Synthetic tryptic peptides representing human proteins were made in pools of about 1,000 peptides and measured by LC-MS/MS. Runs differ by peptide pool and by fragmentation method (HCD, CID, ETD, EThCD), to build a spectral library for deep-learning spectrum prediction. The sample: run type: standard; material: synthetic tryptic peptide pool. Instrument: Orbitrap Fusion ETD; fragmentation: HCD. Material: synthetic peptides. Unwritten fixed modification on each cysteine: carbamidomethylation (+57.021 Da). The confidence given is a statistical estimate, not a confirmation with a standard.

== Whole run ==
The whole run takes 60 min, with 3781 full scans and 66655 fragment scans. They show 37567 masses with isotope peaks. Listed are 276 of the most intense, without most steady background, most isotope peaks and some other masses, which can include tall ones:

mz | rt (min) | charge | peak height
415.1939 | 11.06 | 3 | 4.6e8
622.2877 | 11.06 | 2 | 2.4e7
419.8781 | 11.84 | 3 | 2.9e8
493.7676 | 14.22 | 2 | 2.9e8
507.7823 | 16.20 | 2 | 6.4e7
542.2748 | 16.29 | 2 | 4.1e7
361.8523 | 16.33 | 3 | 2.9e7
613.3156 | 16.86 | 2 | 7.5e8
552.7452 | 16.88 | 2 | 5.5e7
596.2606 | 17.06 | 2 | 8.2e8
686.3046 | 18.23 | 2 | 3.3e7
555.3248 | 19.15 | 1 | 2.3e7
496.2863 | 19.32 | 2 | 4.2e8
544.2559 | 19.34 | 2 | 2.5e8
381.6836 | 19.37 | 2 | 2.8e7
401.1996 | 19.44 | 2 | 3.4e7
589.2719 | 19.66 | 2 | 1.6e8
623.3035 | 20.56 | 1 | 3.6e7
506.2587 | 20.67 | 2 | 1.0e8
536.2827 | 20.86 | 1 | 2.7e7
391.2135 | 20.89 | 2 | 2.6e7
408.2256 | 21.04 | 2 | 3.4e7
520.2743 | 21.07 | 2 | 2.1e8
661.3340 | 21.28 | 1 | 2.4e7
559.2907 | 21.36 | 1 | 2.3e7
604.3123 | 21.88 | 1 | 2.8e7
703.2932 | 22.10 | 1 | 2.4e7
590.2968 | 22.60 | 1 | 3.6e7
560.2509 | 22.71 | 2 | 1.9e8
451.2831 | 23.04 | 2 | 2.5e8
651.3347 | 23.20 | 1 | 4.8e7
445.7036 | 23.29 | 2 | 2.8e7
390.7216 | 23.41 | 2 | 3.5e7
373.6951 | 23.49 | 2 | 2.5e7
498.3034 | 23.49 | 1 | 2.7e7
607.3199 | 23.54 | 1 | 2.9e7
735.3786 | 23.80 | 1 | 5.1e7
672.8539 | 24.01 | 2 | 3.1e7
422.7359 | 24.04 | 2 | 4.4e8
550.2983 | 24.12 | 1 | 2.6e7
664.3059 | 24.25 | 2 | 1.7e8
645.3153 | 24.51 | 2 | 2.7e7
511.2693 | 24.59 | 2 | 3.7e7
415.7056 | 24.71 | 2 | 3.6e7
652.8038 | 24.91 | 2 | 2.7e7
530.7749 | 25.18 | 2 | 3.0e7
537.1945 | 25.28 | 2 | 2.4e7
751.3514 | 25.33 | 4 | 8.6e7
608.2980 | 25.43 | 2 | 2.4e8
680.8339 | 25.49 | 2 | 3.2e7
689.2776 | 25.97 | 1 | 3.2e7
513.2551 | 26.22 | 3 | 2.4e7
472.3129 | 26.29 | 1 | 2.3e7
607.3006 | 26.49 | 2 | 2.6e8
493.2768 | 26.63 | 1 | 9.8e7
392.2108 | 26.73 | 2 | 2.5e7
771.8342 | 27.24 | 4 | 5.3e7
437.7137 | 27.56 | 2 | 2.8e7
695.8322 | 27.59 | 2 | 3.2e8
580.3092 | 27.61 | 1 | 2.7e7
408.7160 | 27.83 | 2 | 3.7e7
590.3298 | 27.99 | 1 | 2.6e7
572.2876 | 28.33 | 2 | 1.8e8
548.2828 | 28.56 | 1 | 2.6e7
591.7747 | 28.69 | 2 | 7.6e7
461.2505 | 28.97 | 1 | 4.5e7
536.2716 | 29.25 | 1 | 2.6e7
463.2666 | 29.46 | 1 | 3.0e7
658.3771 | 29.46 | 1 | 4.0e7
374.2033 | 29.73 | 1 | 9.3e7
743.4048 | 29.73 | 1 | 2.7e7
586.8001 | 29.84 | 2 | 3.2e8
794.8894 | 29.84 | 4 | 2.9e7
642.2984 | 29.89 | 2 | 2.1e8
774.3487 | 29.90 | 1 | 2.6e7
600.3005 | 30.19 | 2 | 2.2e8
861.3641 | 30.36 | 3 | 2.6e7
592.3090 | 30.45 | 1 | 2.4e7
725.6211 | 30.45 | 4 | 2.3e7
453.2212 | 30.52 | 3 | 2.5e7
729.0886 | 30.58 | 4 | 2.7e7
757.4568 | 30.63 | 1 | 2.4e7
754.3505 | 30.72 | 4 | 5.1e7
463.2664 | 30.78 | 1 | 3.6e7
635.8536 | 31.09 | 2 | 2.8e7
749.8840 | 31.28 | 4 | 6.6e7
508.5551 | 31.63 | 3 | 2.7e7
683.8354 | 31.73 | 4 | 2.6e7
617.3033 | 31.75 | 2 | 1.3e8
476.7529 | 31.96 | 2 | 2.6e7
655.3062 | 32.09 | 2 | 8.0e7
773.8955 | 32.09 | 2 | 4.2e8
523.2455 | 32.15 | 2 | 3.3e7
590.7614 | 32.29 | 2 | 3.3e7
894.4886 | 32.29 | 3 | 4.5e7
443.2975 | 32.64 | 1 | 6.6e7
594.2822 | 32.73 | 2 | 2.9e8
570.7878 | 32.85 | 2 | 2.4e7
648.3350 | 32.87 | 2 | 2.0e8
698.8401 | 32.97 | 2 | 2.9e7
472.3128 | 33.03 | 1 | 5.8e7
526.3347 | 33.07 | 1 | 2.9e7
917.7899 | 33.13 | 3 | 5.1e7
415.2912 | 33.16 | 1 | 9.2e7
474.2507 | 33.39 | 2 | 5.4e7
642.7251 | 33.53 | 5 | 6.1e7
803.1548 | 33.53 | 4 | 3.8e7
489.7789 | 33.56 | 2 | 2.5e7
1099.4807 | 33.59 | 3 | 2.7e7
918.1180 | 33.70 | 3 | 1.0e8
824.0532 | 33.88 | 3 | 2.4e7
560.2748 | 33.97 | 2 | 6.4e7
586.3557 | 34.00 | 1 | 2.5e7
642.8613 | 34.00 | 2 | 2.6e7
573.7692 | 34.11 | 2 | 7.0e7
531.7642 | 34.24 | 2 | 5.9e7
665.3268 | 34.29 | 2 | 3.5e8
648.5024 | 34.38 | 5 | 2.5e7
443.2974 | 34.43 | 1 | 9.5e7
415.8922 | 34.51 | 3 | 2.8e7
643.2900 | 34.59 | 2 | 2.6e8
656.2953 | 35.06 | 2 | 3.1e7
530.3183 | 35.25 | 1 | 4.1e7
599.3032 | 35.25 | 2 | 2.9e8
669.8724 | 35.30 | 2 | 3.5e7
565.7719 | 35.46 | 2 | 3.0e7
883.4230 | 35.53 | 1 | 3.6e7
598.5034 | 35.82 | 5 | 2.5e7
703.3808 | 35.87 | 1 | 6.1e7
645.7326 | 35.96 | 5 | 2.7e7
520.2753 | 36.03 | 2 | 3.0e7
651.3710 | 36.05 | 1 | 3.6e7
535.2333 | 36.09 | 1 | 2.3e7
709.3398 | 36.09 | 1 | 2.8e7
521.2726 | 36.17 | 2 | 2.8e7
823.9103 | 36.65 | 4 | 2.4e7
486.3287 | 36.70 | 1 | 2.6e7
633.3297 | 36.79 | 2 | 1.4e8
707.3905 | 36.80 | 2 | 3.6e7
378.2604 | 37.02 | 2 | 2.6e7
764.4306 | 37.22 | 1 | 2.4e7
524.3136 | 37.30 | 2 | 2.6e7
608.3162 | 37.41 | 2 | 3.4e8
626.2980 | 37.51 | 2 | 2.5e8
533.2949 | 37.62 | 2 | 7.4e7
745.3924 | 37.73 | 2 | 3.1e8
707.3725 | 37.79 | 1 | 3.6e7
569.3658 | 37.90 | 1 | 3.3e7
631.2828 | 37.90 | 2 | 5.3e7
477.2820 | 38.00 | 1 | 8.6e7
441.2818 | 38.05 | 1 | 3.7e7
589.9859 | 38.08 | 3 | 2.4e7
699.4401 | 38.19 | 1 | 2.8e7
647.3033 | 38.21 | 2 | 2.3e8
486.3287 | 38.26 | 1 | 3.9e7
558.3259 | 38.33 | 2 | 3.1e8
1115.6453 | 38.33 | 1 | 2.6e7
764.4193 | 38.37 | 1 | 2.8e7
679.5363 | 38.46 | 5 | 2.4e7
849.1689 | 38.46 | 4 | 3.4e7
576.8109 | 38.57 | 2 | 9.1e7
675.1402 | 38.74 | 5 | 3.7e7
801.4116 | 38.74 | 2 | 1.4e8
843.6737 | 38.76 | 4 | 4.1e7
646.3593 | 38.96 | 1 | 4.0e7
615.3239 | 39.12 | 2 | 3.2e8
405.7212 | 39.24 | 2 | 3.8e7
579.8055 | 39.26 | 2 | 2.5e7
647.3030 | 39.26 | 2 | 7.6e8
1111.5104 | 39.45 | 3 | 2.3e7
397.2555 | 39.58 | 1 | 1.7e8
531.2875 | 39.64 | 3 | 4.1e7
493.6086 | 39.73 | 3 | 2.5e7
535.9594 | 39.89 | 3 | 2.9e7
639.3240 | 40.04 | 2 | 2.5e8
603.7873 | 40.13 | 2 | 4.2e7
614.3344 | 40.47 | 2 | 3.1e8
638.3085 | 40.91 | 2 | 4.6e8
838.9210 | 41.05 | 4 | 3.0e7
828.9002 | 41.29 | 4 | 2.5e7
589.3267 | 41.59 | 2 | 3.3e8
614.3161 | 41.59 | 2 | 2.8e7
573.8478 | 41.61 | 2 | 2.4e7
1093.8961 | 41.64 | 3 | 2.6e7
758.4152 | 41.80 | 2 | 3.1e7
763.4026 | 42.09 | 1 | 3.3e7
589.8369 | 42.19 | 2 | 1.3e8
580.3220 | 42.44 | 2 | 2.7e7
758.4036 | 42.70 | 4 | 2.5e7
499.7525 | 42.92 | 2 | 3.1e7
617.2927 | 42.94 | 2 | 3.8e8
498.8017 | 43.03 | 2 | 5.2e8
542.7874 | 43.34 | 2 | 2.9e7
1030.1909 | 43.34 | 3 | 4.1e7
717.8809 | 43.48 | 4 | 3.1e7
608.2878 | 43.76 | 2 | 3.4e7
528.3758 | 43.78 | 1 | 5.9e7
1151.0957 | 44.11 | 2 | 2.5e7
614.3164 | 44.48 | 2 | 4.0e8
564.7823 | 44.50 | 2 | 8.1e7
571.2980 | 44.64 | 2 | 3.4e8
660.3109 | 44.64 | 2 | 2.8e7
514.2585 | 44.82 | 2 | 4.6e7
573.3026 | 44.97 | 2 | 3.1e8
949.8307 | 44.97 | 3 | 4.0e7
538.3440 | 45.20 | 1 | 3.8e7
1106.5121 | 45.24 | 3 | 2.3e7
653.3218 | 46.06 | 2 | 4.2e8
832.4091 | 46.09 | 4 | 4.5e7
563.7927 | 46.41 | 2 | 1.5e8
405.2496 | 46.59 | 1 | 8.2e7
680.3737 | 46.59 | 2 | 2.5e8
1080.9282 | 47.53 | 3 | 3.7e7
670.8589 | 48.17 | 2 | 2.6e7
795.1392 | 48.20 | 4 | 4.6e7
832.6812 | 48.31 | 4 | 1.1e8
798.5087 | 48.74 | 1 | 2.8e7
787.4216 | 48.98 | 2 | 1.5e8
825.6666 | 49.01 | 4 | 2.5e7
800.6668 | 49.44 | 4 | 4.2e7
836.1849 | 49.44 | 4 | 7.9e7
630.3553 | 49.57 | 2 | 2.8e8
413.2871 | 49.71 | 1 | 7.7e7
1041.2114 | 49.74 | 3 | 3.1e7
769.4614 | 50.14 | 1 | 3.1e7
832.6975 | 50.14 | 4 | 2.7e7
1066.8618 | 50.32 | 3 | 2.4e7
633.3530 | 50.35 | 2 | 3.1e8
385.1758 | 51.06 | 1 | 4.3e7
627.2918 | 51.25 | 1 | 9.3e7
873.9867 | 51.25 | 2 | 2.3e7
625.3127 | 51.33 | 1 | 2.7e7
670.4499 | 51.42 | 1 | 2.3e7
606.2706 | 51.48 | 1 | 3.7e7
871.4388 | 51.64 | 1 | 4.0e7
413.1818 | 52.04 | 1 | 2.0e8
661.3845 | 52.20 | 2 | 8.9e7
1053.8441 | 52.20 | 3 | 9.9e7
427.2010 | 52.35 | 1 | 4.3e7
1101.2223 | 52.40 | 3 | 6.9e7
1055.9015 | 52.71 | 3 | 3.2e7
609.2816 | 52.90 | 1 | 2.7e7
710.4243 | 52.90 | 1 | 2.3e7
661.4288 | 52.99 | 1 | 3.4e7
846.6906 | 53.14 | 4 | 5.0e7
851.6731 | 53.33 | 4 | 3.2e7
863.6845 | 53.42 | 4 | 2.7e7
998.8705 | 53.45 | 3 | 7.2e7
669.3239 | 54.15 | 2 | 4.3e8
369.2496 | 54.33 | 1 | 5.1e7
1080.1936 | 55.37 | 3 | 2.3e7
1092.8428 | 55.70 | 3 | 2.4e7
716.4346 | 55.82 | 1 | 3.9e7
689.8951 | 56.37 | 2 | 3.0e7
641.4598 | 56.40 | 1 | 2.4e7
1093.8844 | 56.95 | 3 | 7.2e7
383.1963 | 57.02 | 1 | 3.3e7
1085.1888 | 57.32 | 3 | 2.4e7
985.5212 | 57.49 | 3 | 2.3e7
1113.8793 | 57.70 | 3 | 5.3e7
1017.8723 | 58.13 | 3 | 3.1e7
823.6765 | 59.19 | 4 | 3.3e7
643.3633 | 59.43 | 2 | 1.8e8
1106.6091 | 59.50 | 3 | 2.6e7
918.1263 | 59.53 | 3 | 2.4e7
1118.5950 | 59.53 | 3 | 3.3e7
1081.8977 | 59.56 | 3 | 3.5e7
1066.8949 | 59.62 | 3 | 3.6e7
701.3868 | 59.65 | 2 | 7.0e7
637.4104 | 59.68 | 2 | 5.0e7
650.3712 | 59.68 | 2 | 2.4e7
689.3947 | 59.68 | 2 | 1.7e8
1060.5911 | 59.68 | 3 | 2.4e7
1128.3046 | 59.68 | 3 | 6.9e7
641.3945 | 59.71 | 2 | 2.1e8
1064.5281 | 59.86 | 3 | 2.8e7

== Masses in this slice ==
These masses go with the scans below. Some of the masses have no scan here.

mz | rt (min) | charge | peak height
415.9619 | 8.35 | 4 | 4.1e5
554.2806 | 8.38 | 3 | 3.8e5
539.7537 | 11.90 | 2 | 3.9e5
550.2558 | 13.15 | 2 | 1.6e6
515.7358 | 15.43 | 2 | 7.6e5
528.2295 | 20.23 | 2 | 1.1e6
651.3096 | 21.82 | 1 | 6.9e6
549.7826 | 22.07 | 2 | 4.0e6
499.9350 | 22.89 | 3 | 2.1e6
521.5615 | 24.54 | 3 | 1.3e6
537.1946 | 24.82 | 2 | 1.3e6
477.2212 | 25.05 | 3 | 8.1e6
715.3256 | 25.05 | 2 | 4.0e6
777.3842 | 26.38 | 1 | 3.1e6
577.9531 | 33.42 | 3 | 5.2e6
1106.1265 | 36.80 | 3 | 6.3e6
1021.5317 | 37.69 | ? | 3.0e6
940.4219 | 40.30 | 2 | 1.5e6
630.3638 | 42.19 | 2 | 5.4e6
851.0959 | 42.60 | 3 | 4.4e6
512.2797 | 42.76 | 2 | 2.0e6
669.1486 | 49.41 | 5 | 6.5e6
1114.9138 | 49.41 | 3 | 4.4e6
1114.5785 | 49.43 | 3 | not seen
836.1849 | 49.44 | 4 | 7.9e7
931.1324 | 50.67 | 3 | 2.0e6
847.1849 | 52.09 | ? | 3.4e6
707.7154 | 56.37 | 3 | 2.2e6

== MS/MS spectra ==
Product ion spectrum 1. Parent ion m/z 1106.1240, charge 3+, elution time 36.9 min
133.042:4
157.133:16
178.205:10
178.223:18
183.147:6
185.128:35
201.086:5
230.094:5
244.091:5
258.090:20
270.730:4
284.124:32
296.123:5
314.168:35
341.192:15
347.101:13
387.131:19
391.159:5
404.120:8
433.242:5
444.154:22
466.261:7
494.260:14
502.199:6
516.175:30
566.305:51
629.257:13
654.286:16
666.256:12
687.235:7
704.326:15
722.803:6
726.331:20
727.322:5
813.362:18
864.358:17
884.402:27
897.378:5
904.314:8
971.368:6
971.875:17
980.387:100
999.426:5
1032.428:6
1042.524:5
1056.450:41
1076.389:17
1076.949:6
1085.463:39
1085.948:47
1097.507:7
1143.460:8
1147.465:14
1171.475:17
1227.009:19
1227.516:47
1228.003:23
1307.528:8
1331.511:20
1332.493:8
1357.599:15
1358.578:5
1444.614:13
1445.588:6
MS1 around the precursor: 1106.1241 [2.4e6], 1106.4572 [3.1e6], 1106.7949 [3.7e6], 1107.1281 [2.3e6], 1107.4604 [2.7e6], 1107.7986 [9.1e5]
Proposed sequence: LAEFGGECPADPLPCEELCDGDASCPQGHK
Probability: 99%
Fragment matches: 133.042 immonium C(cam), 157.133 a2, 185.128 b2, 201.086 int. AE, 230.094 int. CP-CO, 244.091 int. GGE, 258.090 int. CP, 284.124 int. PAD, 314.168 b3, 341.192 y3, 347.101 int. GEC, 387.131 int. ECP, 391.159 int. EFGG, 404.120 int. GGEC, 444.154 int. GECP, 494.260 int. PADPL, 516.175 int. PCEE, 566.305 y5, 629.257 int. PCEEL, 666.256 y12^2, 704.326 b7, 722.803 y13^2, 726.331 y6, 727.322 y6 iso1, 813.362 y7, 864.358 b8, 884.402 y8, 971.368 y17-H2O^2, 971.875 y17-NH3^2, 980.387 y17^2, 999.426 y9, 1032.428 b10, 1056.450 y10, 1076.949 y19-NH3^2, 1085.463 y19^2, 1085.948 y19^2 iso1, 1147.465 b11, 1171.475 y11, 1227.009 y22^2, 1227.516 y22^2 iso1, 1228.003 y22^2 iso2, 1331.511 y12, 1332.493 y12 iso1, 1357.599 b13, 1444.614 y13

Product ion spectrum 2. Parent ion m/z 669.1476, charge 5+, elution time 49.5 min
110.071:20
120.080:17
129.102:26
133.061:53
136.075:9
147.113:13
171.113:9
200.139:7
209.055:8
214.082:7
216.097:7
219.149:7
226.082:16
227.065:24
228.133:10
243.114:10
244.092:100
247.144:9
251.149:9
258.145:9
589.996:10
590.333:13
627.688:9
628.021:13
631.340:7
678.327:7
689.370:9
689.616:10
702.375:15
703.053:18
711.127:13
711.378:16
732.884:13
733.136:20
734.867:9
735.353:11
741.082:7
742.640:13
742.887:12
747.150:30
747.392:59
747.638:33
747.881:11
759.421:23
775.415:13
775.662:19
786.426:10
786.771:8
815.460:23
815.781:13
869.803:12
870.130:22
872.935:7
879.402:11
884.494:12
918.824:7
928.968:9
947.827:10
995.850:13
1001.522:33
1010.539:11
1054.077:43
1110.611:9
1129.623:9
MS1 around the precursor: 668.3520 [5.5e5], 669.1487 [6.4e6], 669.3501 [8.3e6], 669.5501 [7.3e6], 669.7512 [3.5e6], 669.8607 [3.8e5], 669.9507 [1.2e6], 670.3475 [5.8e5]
Proposed sequence: DQLGSSFYSHLPELHIFQIKGEIANQLEK
Probability: 99%
Fragment matches: 110.071 immonium H, 120.080 immonium F, 129.102 y1-H2O, 136.075 immonium Y, 147.113 y1, 171.113 int. LG, 216.097 a2, 226.082 b2-H2O, 227.065 b2-NH3, 244.092 b2, 251.149 int. HL, 258.145 y2-H2O, 589.996 y15^3, 590.333 int. PELHI, 627.688 y16^3, 628.021 y16^3 iso1, 631.340 y5, 702.375 y6, 703.053 y18^3, 759.421 y13^2, 786.426 y20^3, 786.771 y20^3 iso1, 815.460 y7, 869.803 y22^3, 870.130 y22^3 iso1, 884.494 y15^2, 918.824 y23^3, 947.827 y24^3, 995.850 y26^3, 1001.522 y9, 1054.077 y18^2, 1110.611 y19^2, 1129.623 y10

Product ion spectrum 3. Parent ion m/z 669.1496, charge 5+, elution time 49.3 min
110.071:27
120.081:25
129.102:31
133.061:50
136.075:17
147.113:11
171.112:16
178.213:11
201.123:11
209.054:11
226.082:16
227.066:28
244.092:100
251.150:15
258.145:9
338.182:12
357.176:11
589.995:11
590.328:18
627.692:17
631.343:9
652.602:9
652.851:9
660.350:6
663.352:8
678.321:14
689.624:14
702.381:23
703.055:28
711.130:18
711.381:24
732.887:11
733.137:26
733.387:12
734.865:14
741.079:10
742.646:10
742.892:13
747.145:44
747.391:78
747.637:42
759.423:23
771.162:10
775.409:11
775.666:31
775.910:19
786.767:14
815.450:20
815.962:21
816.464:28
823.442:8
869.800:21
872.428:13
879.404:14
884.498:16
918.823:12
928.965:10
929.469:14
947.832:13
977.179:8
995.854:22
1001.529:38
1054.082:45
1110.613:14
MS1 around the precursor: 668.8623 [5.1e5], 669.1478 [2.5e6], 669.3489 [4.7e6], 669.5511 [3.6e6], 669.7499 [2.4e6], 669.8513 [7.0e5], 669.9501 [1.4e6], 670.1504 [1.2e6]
Same precursor as scan 2 and at about the same time. Recurring here: that scan's y16^3, y18^2, y18^3, y19^2, y22^3, y23^3, y24^3 and y26^3.
Proposed sequence: DQLGSSFYSHLPELHIFQIKGEIANQLEK
Probability: 99%
Fragment matches: 110.071 immonium H, 120.081 immonium F, 129.102 y1-H2O, 136.075 immonium Y, 147.113 y1, 171.112 int. LG, 226.082 b2-H2O, 227.066 b2-NH3, 244.092 b2, 251.150 int. HL, 258.145 y2-H2O, 338.182 int. SHL, 357.176 b3, 589.995 y15^3, 590.328 int. PELHI, 627.692 y16^3, 631.343 y5, 702.381 y6, 703.055 y18^3, 759.423 y13^2, 815.450 y7, 815.962 y14^2, 816.464 y14^2 iso1, 869.800 y22^3, 884.498 y15^2, 918.823 y23^3, 947.832 y24^3, 995.854 y26^3, 1001.529 y9, 1054.082 y18^2, 1110.613 y19^2

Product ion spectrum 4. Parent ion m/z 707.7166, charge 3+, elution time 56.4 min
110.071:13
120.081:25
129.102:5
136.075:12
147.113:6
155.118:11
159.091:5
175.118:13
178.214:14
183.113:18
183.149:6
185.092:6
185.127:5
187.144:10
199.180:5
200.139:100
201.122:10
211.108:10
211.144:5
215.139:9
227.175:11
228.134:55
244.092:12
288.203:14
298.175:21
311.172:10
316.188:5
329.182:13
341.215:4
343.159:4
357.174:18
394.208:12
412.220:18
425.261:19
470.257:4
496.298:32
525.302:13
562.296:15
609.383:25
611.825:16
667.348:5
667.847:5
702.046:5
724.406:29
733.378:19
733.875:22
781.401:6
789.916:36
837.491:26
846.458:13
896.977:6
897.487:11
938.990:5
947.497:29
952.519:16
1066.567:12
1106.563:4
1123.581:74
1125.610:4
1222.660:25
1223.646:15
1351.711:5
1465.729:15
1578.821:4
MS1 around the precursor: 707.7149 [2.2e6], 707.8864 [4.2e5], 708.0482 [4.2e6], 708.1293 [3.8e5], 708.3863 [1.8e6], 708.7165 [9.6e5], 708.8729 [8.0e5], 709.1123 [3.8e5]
Proposed sequence: NLTTIINEVGNDLDIAHLR
Probability: 99%
Fragment matches: 110.071 immonium H, 175.118 y1, 185.127 int. IA, 187.144 int. LT-CO, 199.180 int. II-CO, 200.139 a2, 211.108 b2-NH3, 215.139 int. LT, 227.175 int. II, 228.134 b2, 244.092 int. NE, 288.203 y2, 298.175 int. LTT-H2O, 311.172 b3-H2O, 316.188 int. LTT, 329.182 b3, 341.215 int. IIN, 343.159 int. NEV, 357.174 int. INE, 412.220 b4-H2O, 425.261 y3, 470.257 int. IINE, 496.298 y4, 525.302 b5-H2O, 562.296 y10^2, 609.383 y5, 611.825 y11^2, 667.348 y12-H2O^2, 667.847 y12-H2O^2 iso1, 702.046 precursor-NH3^3, 724.406 y6, 733.378 y13^2, 733.875 y13^2 iso1, 781.401 y14-NH3^2, 789.916 y14^2, 837.491 y7, 846.458 y15^2, 896.977 y16^2, 897.487 y16^2 iso1, 938.990 y17-NH3^2, 947.497 y17^2, 952.519 y8, 1066.567 y9, 1106.563 y10-NH3, 1123.581 y10, 1222.660 y11, 1223.646 y11 iso1, 1351.711 y12, 1465.729 y13, 1578.821 y14

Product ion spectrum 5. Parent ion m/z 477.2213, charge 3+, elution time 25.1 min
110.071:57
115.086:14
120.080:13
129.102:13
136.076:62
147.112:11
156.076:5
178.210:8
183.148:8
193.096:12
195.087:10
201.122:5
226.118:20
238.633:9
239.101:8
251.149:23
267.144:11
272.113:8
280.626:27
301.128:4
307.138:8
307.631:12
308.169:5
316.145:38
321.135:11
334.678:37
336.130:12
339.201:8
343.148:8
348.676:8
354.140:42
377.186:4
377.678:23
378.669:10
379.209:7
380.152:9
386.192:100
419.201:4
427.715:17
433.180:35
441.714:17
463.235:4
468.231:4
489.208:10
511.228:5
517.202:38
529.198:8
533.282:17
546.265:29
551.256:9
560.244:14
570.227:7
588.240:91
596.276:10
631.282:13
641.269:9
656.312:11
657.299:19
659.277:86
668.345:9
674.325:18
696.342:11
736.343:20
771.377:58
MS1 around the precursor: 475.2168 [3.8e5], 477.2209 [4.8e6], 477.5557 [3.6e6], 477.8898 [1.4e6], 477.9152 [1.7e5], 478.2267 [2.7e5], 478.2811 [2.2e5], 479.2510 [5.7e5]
Proposed sequence: SEHYAAPQLHGYG
Probability: 99%
Fragment matches: 110.071 immonium H, 136.076 immonium Y, 195.087 int. HG, 226.118 int. PQ, 239.101 y2, 251.149 int. LH, 301.128 int. HY, 308.169 int. LHG, 321.135 b6-H2O^2, 336.130 b3-H2O, 339.201 int. PQL, 354.140 b3, 377.678 y7-NH3^2, 378.669 b7^2, 379.209 int. QLH, 386.192 y7^2, 433.180 y4, 489.208 a4, 517.202 b4, 533.282 int. PQLHG, 546.265 y5, 560.244 a5, 570.227 b5-H2O, 588.240 b5, 596.276 b11^2, 631.282 a6, 641.269 b6-H2O, 657.299 y6-NH3, 659.277 b6, 674.325 y6, 696.342 int. PQLHGY, 771.377 y7

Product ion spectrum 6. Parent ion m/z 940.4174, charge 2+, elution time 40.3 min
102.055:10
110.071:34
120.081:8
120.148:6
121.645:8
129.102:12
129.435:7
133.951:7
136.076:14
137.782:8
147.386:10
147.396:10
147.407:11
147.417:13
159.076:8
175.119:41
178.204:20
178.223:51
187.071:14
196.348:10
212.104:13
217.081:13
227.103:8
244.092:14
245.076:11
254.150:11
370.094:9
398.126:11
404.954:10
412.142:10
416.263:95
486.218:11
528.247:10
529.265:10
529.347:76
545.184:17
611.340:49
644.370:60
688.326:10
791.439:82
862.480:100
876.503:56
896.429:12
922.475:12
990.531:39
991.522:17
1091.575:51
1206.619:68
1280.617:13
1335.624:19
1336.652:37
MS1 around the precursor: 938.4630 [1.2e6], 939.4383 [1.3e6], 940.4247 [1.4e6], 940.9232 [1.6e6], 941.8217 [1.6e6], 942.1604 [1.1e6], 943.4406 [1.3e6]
Proposed sequence: DEGGGEEDTQAFDIGALR
Probability: 99%
Fragment matches: 102.055 immonium E, 120.081 immonium F, 159.076 int. EG-CO, 175.119 y1, 187.071 int. EG, 217.081 a2, 244.092 int. EGG, 245.076 b2, 398.126 b5-H2O, 416.263 y4, 529.347 y5, 545.184 b6, 644.370 y6, 791.439 y7, 862.480 y8, 990.531 y9, 991.522 y9 iso1, 1091.575 y10, 1206.619 y11

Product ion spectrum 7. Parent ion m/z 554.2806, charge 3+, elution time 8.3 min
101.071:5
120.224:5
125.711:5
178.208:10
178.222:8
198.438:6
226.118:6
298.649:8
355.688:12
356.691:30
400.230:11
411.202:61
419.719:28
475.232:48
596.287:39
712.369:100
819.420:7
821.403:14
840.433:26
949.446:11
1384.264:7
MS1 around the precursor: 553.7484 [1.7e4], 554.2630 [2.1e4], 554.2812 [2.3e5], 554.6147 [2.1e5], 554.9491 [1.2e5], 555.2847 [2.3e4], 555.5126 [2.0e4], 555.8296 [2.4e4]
Proposed sequence: SHRSQPQQPSQPQR
Probability: 90%
Fragment matches: 101.071 immonium Q, 226.118 int. QP, 298.649 b5^2, 356.691 y6^2, 400.230 y3, 411.202 b7^2, 475.232 b8^2, 596.287 b5, 712.369 y6, 821.403 b7, 840.433 y7, 949.446 b8

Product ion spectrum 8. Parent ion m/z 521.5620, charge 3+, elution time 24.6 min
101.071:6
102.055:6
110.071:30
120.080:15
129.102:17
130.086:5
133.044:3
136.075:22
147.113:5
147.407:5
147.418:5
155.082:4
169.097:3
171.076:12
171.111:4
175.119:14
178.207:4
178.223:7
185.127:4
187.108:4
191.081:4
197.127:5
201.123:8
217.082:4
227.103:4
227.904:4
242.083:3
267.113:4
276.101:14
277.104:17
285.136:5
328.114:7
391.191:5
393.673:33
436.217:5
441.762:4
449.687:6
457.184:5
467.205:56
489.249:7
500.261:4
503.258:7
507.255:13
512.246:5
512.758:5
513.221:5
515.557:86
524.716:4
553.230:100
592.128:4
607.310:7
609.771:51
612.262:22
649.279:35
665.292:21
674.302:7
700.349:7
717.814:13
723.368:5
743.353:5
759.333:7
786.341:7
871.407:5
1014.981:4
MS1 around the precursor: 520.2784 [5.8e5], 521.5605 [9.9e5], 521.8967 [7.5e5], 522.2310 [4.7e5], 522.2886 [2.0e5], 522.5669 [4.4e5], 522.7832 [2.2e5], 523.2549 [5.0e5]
Proposed sequence: QSELGDFHEETDR
Probability: 99%
Fragment matches: 101.071 a1, 102.055 immonium E, 110.071 immonium H, 120.080 immonium F, 171.111 int. LG, 175.119 y1, 217.082 int. SE, 267.113 int. HE, 285.136 int. FH, 328.114 b3-NH3, 391.191 y3, 393.673 y6^2, 457.184 int. GDFH, 467.205 y7^2, 513.221 b9-H2O^2, 515.557 precursor-H2O^3, 524.716 y8^2, 553.230 y9^2, 609.771 y10^2, 612.262 b6-H2O, 649.279 y5, 665.292 y11-H2O^2, 674.302 y11^2, 717.814 y12^2, 759.333 b7-H2O, 786.341 y6

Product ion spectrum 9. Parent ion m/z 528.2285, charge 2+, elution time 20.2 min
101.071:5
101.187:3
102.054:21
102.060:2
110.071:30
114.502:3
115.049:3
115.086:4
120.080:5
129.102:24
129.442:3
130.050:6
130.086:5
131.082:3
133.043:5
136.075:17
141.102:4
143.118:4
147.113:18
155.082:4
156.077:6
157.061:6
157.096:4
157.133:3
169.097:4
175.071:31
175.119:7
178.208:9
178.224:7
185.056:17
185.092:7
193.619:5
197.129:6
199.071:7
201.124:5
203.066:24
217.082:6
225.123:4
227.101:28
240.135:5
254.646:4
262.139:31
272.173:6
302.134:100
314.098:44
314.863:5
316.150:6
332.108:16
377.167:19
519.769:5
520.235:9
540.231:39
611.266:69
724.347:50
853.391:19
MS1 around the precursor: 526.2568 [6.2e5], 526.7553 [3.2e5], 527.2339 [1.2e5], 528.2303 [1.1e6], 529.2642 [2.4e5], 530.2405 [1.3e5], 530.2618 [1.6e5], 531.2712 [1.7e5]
Proposed sequence: DSELAYDDK
Probability: 99%
Fragment matches: 102.054 immonium E, 129.102 y1-H2O, 130.086 y1-NH3, 136.075 immonium Y, 147.113 y1, 175.071 a2, 185.056 b2-H2O, 199.071 int. SE-H2O, 203.066 b2, 217.082 int. SE, 262.139 y2, 314.098 b3-H2O, 332.108 b3, 377.167 y3, 540.231 y4, 611.266 y5, 724.347 y6, 853.391 y7

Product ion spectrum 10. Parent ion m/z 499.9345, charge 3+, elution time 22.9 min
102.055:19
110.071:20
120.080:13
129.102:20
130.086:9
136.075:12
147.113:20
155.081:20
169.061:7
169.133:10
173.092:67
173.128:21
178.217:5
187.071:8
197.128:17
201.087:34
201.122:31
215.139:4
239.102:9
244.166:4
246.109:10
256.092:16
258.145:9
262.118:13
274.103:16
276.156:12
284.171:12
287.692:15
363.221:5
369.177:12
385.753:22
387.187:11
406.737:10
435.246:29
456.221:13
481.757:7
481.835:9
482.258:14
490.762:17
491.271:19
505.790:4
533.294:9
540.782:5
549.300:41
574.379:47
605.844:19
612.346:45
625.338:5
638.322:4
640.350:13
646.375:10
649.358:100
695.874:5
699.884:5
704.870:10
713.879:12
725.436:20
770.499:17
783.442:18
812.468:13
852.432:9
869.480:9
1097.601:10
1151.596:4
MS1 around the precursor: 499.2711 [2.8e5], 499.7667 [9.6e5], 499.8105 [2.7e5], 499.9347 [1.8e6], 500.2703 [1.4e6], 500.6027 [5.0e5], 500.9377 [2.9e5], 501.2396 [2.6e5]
Proposed sequence: AESLSNLHLKEEK
Probability: 99%
Fragment matches: 102.055 immonium E, 110.071 immonium H, 129.102 y1-H2O, 130.086 y1-NH3, 147.113 y1, 173.092 a2, 173.128 int. SL-CO, 201.087 b2, 201.122 int. SL, 258.145 y2-H2O, 276.156 y2, 387.187 y3-H2O, 505.790 y8^2, 533.294 y4, 540.782 y9-NH3^2, 549.300 y9^2, 605.844 y10^2, 640.350 y11-H2O^2, 646.375 y5, 649.358 y11^2, 704.870 y12-H2O^2, 713.879 y12^2, 783.442 y6, 852.432 b8, 1097.601 y9

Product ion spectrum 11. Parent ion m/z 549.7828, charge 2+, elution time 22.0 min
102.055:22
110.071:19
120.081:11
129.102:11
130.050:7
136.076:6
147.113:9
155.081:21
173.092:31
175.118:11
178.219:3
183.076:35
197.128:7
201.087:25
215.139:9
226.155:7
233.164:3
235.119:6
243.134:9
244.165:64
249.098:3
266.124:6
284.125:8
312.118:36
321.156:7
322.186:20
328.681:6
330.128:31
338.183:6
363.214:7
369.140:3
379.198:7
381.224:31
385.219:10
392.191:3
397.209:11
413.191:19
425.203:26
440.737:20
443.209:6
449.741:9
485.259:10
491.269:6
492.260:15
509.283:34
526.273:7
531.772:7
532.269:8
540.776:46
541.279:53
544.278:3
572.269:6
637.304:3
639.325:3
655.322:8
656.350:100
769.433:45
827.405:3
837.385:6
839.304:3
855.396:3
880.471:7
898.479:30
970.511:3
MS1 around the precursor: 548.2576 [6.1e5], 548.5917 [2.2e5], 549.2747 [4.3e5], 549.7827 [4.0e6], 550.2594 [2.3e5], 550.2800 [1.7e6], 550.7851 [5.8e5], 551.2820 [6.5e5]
Proposed sequence: EAELFQHPK
Probability: 99%
Fragment matches: 102.055 a1, 110.071 immonium H, 120.081 immonium F, 129.102 y1-H2O, 147.113 y1, 173.092 a2, 183.076 b2-H2O, 201.087 b2, 215.139 int. EL-CO, 226.155 y2-H2O, 235.119 int. HP, 243.134 int. EL, 244.165 y2, 266.124 int. QH, 312.118 b3-H2O, 328.681 y5^2, 330.128 b3, 363.214 y3-H2O, 381.224 y3, 385.219 y6^2, 413.191 int. FQH, 425.203 b4-H2O, 440.737 y7-H2O^2, 443.209 b4, 449.741 y7^2, 485.259 y8^2, 491.269 y4-H2O, 492.260 y4-NH3, 509.283 y4, 526.273 int. LFQH, 540.776 precursor-H2O^2, 541.279 precursor-H2O^2 iso1, 572.269 b5-H2O, 639.325 y5-NH3, 656.350 y5, 769.433 y6, 827.405 a7, 837.385 b7-H2O, 855.396 b7, 880.471 y7-H2O, 898.479 y7

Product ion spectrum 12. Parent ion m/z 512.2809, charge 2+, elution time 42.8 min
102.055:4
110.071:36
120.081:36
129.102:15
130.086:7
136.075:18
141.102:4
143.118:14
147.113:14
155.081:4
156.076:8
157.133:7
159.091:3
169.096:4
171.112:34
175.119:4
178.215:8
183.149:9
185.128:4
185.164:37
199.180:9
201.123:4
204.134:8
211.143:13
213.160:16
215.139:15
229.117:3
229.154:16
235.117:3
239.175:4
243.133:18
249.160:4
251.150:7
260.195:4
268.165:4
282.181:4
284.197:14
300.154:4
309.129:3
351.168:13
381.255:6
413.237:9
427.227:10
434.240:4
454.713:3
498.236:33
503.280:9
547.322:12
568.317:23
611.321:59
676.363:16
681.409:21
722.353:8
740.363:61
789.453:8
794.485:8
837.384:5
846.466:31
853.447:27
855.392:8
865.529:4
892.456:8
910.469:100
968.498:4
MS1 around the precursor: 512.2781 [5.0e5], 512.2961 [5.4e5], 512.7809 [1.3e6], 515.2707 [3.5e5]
Proposed sequence: IGLELFM(+15.99)GK
Probability: 99%
Fragment matches: 102.055 immonium E, 120.081 immonium F, 129.102 y1-H2O, 130.086 y1-NH3, 143.118 a2, 147.113 y1, 171.112 b2, 204.134 y2, 215.139 int. LE-CO, 243.133 int. LE, 284.197 b3, 300.154 int. GLE, 351.168 y3, 413.237 b4, 427.227 y7^2, 434.240 y4-CH4SO, 498.236 y4, 503.280 int. LELF, 547.322 y5-CH4SO, 611.321 y5, 676.363 y6-CH4SO, 722.353 y6-H2O, 740.363 y6, 789.453 y7-CH4SO, 846.466 y8-CH4SO, 853.447 y7, 892.456 y8-H2O, 910.469 y8

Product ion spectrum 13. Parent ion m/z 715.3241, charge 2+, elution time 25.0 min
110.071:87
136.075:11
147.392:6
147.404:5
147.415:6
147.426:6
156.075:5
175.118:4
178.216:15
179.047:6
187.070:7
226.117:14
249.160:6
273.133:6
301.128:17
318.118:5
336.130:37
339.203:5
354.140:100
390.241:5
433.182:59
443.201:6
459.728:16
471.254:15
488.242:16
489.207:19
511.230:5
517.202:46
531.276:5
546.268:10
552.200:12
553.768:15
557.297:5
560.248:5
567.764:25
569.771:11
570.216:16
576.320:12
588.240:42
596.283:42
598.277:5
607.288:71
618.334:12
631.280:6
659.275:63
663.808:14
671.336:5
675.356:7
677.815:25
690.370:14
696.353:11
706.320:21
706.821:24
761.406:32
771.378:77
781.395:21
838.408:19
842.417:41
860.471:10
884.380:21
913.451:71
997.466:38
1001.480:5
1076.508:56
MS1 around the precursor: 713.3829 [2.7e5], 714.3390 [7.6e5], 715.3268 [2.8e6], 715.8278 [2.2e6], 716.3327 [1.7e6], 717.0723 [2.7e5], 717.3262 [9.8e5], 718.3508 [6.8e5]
The same neutral mass as scan 5, in a different charge state and at about the same time. The peaks in common include that scan's b3, b4, b5, b6, b11^2, y4, y5 and y7.
Proposed sequence: SEHYAAPQLHGYG
Probability: 90%
Fragment matches: 110.071 immonium H, 136.075 immonium Y, 226.117 int. PQ, 273.133 int. HY-CO, 301.128 int. HY, 336.130 b3-H2O, 339.203 int. PQL, 354.140 b3, 433.182 y4, 443.201 int. HYAA, 489.207 a4, 517.202 b4, 546.268 y5, 560.248 a5, 567.764 b10^2, 588.240 b5, 596.283 b11^2, 607.288 y11^2, 631.280 a6, 659.275 b6, 677.815 b12^2, 696.353 int. PQLHGY, 706.320 precursor-H2O^2, 706.821 precursor-NH3^2, 771.378 y7, 842.417 y8, 884.380 b8, 913.451 y9, 997.466 b9, 1076.508 y10

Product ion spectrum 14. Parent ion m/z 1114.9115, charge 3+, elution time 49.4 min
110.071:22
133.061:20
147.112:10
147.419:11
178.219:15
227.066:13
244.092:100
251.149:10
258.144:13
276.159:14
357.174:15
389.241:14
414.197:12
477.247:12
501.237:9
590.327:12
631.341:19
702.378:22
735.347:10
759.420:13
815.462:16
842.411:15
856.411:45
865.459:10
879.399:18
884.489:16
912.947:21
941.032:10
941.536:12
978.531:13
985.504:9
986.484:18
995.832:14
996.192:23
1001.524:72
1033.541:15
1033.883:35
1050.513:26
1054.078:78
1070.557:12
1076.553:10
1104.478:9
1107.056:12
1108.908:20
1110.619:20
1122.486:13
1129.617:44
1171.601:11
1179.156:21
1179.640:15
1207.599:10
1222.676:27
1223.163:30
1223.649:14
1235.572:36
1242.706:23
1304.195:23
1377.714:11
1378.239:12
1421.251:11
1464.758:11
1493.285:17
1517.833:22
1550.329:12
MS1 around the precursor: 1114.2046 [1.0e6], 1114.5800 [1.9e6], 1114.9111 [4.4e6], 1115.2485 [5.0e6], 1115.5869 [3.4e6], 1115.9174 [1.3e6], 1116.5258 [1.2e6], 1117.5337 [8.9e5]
Proposed sequence: DQLGSSFYSHLPELHIFQIKGEIANQLEK isolated at M+1
Probability: 90%
Fragment matches: 110.071 immonium H, 147.112 y1, 227.066 b2-NH3, 244.092 b2, 251.149 int. HL, 258.144 y2-H2O, 276.159 y2, 357.174 b3, 389.241 y3, 414.197 b4, 477.247 int. HLPE, 501.237 b5, 590.327 int. PELHI, 631.341 y5, 702.378 y6, 759.420 y13^2, 815.462 y7, 856.411 b15^2, 884.489 y15^2, 912.947 b16^2, 941.032 y16^2, 941.536 y16^2 iso1, 986.484 b17^2, 1001.524 y9, 1033.541 y27^3, 1033.883 y27^3 iso1, 1050.513 b18^2, 1054.078 y18^2, 1104.478 b10-H2O, 1107.056 b19^2, 1108.908 precursor-NH3^3, 1110.619 y19^2, 1122.486 b10, 1129.617 y10, 1179.156 y20^2, 1179.640 y20^2 iso1, 1222.676 y21^2, 1223.163 y21^2 iso1, 1223.649 y21^2 iso2, 1235.572 b11, 1242.706 y11, 1304.195 y22^2, 1377.714 y23^2, 1378.239 y23^2 iso1, 1421.251 y24^2, 1464.758 y25^2, 1493.285 y26^2, 1517.833 y13

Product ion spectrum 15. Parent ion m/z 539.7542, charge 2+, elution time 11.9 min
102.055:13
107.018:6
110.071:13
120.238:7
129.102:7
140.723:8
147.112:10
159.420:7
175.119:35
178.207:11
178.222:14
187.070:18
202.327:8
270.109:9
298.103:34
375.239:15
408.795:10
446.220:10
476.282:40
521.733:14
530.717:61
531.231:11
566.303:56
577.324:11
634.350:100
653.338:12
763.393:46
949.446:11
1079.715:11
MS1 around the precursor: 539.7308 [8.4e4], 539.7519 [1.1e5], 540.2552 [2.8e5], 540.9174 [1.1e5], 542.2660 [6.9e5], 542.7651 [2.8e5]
Proposed sequence: EGEEGTTTVR
Probability: 99%
Fragment matches: 102.055 a1, 175.119 y1, 187.070 b2, 298.103 b3-H2O, 375.239 y3, 476.282 y4, 531.231 precursor-NH3^2, 577.324 y5, 634.350 y6, 763.393 y7, 949.446 y9

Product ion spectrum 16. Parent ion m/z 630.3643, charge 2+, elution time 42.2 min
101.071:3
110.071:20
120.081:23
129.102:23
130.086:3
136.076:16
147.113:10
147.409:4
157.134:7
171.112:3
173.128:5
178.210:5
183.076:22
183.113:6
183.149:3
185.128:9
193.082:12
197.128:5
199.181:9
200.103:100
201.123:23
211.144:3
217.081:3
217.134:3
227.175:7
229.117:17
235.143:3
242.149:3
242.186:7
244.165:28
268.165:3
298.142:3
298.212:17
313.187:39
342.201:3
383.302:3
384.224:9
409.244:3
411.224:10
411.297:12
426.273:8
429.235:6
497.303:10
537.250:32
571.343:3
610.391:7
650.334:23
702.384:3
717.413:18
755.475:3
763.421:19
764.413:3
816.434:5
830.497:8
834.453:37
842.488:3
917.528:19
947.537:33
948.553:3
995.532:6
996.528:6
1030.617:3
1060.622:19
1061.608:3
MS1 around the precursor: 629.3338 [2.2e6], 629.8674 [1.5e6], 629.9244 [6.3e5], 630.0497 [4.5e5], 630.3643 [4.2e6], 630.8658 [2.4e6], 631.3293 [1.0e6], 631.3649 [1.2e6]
Proposed sequence: AQILALLKSESS
Probability: 99%
Fragment matches: 101.071 immonium Q, 157.134 int. LA-CO, 183.076 b2-NH3, 185.128 int. LA, 193.082 y2, 199.181 int. IL-CO, 200.103 b2, 217.081 int. SE, 227.175 int. IL, 242.149 int. QI, 242.186 int. LK, 298.212 int. ILA, 313.187 b3, 409.244 b4-NH3, 411.297 int. ILAL, 426.273 b4, 497.303 b5, 537.250 y5, 610.391 b6, 650.334 y6, 763.421 y7, 764.413 y7 iso1, 816.434 y8-H2O, 834.453 y8, 947.537 y9, 948.553 y9 iso1, 1060.622 y10, 1061.608 y10 iso1

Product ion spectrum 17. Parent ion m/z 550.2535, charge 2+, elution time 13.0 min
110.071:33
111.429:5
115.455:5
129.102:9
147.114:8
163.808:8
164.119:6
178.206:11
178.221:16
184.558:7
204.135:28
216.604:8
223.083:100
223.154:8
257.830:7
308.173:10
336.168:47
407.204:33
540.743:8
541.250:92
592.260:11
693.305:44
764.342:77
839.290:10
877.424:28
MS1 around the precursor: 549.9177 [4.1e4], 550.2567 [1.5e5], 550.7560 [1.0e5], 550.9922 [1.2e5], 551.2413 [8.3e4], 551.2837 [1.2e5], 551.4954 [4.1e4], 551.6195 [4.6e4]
Proposed sequence: YPHHASAIM(+15.99)G
Probability: 40%
Fragment matches: 110.071 immonium H, 223.083 y2, 336.168 y3, 407.204 y4, 541.250 precursor-H2O^2, 693.305 b6, 764.342 b7, 877.424 b8

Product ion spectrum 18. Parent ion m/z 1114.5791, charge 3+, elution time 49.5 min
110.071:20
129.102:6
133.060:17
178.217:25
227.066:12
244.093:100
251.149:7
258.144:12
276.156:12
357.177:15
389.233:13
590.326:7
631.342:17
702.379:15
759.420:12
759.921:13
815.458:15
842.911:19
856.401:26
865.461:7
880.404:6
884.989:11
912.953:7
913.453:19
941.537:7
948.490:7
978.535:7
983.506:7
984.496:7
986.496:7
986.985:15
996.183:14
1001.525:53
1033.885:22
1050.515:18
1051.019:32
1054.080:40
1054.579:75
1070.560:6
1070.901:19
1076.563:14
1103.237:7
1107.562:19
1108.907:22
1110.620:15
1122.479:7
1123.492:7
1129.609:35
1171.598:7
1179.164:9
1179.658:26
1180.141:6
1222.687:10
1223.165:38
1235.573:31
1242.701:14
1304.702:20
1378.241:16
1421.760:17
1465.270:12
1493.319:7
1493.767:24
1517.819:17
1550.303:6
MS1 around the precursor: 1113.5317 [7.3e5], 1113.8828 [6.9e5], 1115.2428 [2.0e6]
The same neutral mass as scan 3, in a different charge state and at about the same time. Shared peaks include that scan's b3, y5, y6, y7, y9, y13^2, y18^2 and y19^2.
Proposed sequence: DQLGSSFYSHLPELHIFQIKGEIANQLEK
Probability: 99%
Fragment matches: 110.071 immonium H, 129.102 y1-H2O, 227.066 b2-NH3, 244.093 b2, 251.149 int. HL, 258.144 y2-H2O, 276.156 y2, 357.177 b3, 389.233 y3, 590.326 int. PELHI, 631.342 y5, 702.379 y6, 759.420 y13^2, 759.921 y13^2 iso1, 815.458 y7, 856.401 b15^2, 912.953 b16^2, 983.506 y9-H2O, 984.496 y9-NH3, 986.496 b17^2, 986.985 b17^2 iso1, 1001.525 y9, 1050.515 b18^2, 1051.019 b18^2 iso1, 1054.080 y18^2, 1054.579 y18^2 iso1, 1108.907 precursor-NH3^3, 1110.620 y19^2, 1122.479 b10, 1123.492 b10 iso1, 1129.609 y10, 1179.164 y20^2, 1222.687 y21^2, 1235.573 b11, 1242.701 y11, 1517.819 y13

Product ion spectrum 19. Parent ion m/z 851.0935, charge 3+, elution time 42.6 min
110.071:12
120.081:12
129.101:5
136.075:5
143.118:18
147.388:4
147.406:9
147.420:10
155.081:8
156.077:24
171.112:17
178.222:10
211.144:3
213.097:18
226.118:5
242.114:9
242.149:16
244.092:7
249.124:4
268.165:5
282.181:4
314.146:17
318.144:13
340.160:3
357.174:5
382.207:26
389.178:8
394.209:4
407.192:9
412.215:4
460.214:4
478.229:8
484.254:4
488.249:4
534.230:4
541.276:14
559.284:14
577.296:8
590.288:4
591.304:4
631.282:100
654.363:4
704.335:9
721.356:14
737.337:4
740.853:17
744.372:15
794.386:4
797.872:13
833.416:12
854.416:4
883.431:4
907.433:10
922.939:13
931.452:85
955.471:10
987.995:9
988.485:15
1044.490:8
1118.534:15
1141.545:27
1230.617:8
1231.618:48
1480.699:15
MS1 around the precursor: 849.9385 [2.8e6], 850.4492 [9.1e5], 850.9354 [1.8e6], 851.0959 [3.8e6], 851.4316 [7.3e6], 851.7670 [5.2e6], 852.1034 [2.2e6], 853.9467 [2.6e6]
Proposed sequence: AVASTFIPGLNPQNPHYIPGYTGH
Probability: 99%
Fragment matches: 110.071 immonium H, 120.081 immonium F, 136.075 immonium Y, 143.118 a2, 155.081 int. PG, 156.077 y1, 171.112 b2, 211.144 int. IP, 213.097 y2, 226.118 int. PQ, 242.149 b3, 249.124 int. TF, 268.165 int. IPG, 314.146 y3, 318.144 int. PGY, 340.160 int. NPQ, 382.207 int. PGLN, 407.192 int. ASTF, 412.215 b5-H2O, 534.230 y5, 559.284 b6-H2O, 577.296 b6, 631.282 y6, 737.337 int. PQNPHY, 740.853 y13^2, 744.372 y7, 794.386 y22^3, 797.872 y14^2, 854.416 y15^2, 907.433 y8, 922.939 y17-NH3^2, 931.452 y17^2, 987.995 y18^2, 988.485 y18^2 iso1, 1044.490 y9, 1141.545 y10, 1231.618 y23-H2O^2, 1480.699 y13

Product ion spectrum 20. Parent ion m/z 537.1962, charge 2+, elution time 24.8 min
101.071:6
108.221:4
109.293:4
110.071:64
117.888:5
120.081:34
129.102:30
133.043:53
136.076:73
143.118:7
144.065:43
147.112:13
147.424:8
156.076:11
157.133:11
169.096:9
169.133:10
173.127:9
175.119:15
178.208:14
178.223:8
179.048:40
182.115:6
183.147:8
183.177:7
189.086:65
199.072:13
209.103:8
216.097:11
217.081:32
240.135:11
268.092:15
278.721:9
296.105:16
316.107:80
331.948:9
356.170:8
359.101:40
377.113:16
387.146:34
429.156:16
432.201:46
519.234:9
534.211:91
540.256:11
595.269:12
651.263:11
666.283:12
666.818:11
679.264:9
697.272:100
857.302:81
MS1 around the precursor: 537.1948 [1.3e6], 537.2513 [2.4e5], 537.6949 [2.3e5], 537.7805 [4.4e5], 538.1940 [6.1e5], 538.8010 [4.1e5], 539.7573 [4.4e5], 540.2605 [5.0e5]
Proposed sequence: DTCYFAHC
Probability: 99%
Fragment matches: 110.071 immonium H, 120.081 immonium F, 133.043 immonium C(cam), 136.076 immonium Y, 179.048 y1, 189.086 a2, 199.072 b2-H2O, 209.103 int. AH, 217.081 b2, 316.107 y2, 356.170 int. FAH, 359.101 b3-H2O, 377.113 b3, 387.146 y3, 429.156 y6^2, 519.234 int. YFAH, 534.211 y4, 697.272 y5, 857.302 y6

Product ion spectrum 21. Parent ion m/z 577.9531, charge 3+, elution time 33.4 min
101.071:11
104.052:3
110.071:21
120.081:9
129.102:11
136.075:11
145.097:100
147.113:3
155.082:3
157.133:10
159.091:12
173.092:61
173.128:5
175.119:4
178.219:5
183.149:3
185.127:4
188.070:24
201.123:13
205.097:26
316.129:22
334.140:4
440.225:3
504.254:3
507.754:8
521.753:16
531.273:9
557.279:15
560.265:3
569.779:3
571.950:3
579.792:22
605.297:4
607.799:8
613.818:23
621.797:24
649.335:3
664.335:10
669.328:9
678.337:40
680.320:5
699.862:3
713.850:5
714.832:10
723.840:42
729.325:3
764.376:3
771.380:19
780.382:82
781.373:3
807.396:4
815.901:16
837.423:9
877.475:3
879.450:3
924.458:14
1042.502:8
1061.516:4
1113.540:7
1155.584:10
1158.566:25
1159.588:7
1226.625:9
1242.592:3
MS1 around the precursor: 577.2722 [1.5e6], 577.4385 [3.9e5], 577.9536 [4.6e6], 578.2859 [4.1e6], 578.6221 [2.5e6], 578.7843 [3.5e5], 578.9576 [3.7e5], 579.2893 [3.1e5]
Proposed sequence: TALSNSPHSRYLAEW
Probability: 99%
Fragment matches: 110.071 immonium H, 136.075 immonium Y, 145.097 a2, 155.082 b2-H2O, 157.133 int. AL-CO, 159.091 immonium W, 173.092 b2, 173.128 int. LS-CO, 185.127 int. AL, 201.123 int. LS, 205.097 y1, 316.129 y2-H2O, 334.140 y2, 571.950 precursor-H2O^3, 579.792 y9^2, 607.799 b11^2, 664.335 b12^2, 680.320 y11^2, 699.862 b13^2, 714.832 y12-H2O^2, 723.840 y12^2, 764.376 b14^2, 771.380 y13-H2O^2, 780.382 y13^2, 807.396 y14-NH3^2, 815.901 y14^2, 837.423 y6, 924.458 y7, 1061.516 y8, 1158.566 y9, 1159.588 y9 iso1

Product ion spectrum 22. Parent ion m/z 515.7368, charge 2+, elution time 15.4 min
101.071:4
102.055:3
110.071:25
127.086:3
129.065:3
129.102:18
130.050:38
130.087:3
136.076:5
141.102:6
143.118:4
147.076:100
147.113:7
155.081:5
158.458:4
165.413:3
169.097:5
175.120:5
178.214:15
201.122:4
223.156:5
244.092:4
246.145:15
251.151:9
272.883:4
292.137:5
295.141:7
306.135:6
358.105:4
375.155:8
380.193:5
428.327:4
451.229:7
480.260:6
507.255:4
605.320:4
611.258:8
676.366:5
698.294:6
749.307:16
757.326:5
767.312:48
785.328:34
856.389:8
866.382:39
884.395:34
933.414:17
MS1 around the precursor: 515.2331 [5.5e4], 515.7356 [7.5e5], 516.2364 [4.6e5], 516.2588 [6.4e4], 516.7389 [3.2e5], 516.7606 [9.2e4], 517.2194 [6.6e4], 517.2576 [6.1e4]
Proposed sequence: HLEACSSVQ
Probability: 99%
Fragment matches: 101.071 immonium Q, 102.055 immonium E, 110.071 immonium H, 129.065 y1-H2O, 130.050 y1-NH3, 147.076 y1, 223.156 a2, 246.145 y2, 251.151 b2, 306.135 b5^2, 380.193 b3, 451.229 b4, 611.258 b5, 698.294 b6, 757.326 a7, 767.312 b7-H2O, 785.328 b7, 856.389 a8, 866.382 b8-H2O, 884.395 b8

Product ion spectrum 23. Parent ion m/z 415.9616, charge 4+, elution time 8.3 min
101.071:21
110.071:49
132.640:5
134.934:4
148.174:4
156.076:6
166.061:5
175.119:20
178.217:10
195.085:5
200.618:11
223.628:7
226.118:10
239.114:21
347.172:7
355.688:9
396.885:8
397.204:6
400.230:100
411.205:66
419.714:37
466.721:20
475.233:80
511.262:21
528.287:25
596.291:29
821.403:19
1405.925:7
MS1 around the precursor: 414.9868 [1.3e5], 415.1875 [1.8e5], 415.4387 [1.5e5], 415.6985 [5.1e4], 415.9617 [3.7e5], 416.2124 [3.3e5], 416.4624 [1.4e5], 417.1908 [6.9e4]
The same neutral mass as scan 7, at another charge and at about the same time. Recurring here: scan 7's b5, b7, b7^2, b8^2 and y3.
Proposed sequence: SHRSQPQQPSQPQR
Probability: 99%
Fragment matches: 101.071 immonium Q, 110.071 immonium H, 175.119 y1, 200.618 y3^2, 226.118 int. QP, 347.172 b6^2, 400.230 y3, 411.205 b7^2, 466.721 b8-NH3^2, 475.233 b8^2, 511.262 y4-NH3, 528.287 y4, 596.291 b5, 821.403 b7

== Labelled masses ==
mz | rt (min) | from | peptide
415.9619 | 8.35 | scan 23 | SHRSQPQQPSQPQR
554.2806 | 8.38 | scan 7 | SHRSQPQQPSQPQR
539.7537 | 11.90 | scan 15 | EGEEGTTTVR
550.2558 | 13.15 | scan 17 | YPHHASAIM(+15.99)G (only a guess)
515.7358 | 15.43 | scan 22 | HLEACSSVQ
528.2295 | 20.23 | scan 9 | DSELAYDDK
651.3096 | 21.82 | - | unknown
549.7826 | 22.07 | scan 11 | EAELFQHPK
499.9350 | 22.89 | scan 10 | AESLSNLHLKEEK
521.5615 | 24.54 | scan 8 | QSELGDFHEETDR
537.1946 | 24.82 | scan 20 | DTCYFAHC
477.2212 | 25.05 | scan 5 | SEHYAAPQLHGYG
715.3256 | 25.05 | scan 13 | SEHYAAPQLHGYG
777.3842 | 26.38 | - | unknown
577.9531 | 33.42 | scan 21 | TALSNSPHSRYLAEW
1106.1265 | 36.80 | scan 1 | LAEFGGECPADPLPCEELCDGDASCPQGHK
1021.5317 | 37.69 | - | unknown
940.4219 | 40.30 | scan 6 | DEGGGEEDTQAFDIGALR
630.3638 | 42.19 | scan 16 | AQILALLKSESS
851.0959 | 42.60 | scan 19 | AVASTFIPGLNPQNPHYIPGYTGH
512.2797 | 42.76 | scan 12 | IGLELFM(+15.99)GK
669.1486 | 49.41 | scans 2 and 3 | DQLGSSFYSHLPELHIFQIKGEIANQLEK
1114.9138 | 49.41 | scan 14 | DQLGSSFYSHLPELHIFQIKGEIANQLEK isolated at M+1
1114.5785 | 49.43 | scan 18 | DQLGSSFYSHLPELHIFQIKGEIANQLEK
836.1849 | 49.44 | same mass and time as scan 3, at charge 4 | DQLGSSFYSHLPELHIFQIKGEIANQLEK
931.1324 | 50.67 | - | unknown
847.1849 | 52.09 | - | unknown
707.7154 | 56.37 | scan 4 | NLTTIINEVGNDLDIAHLR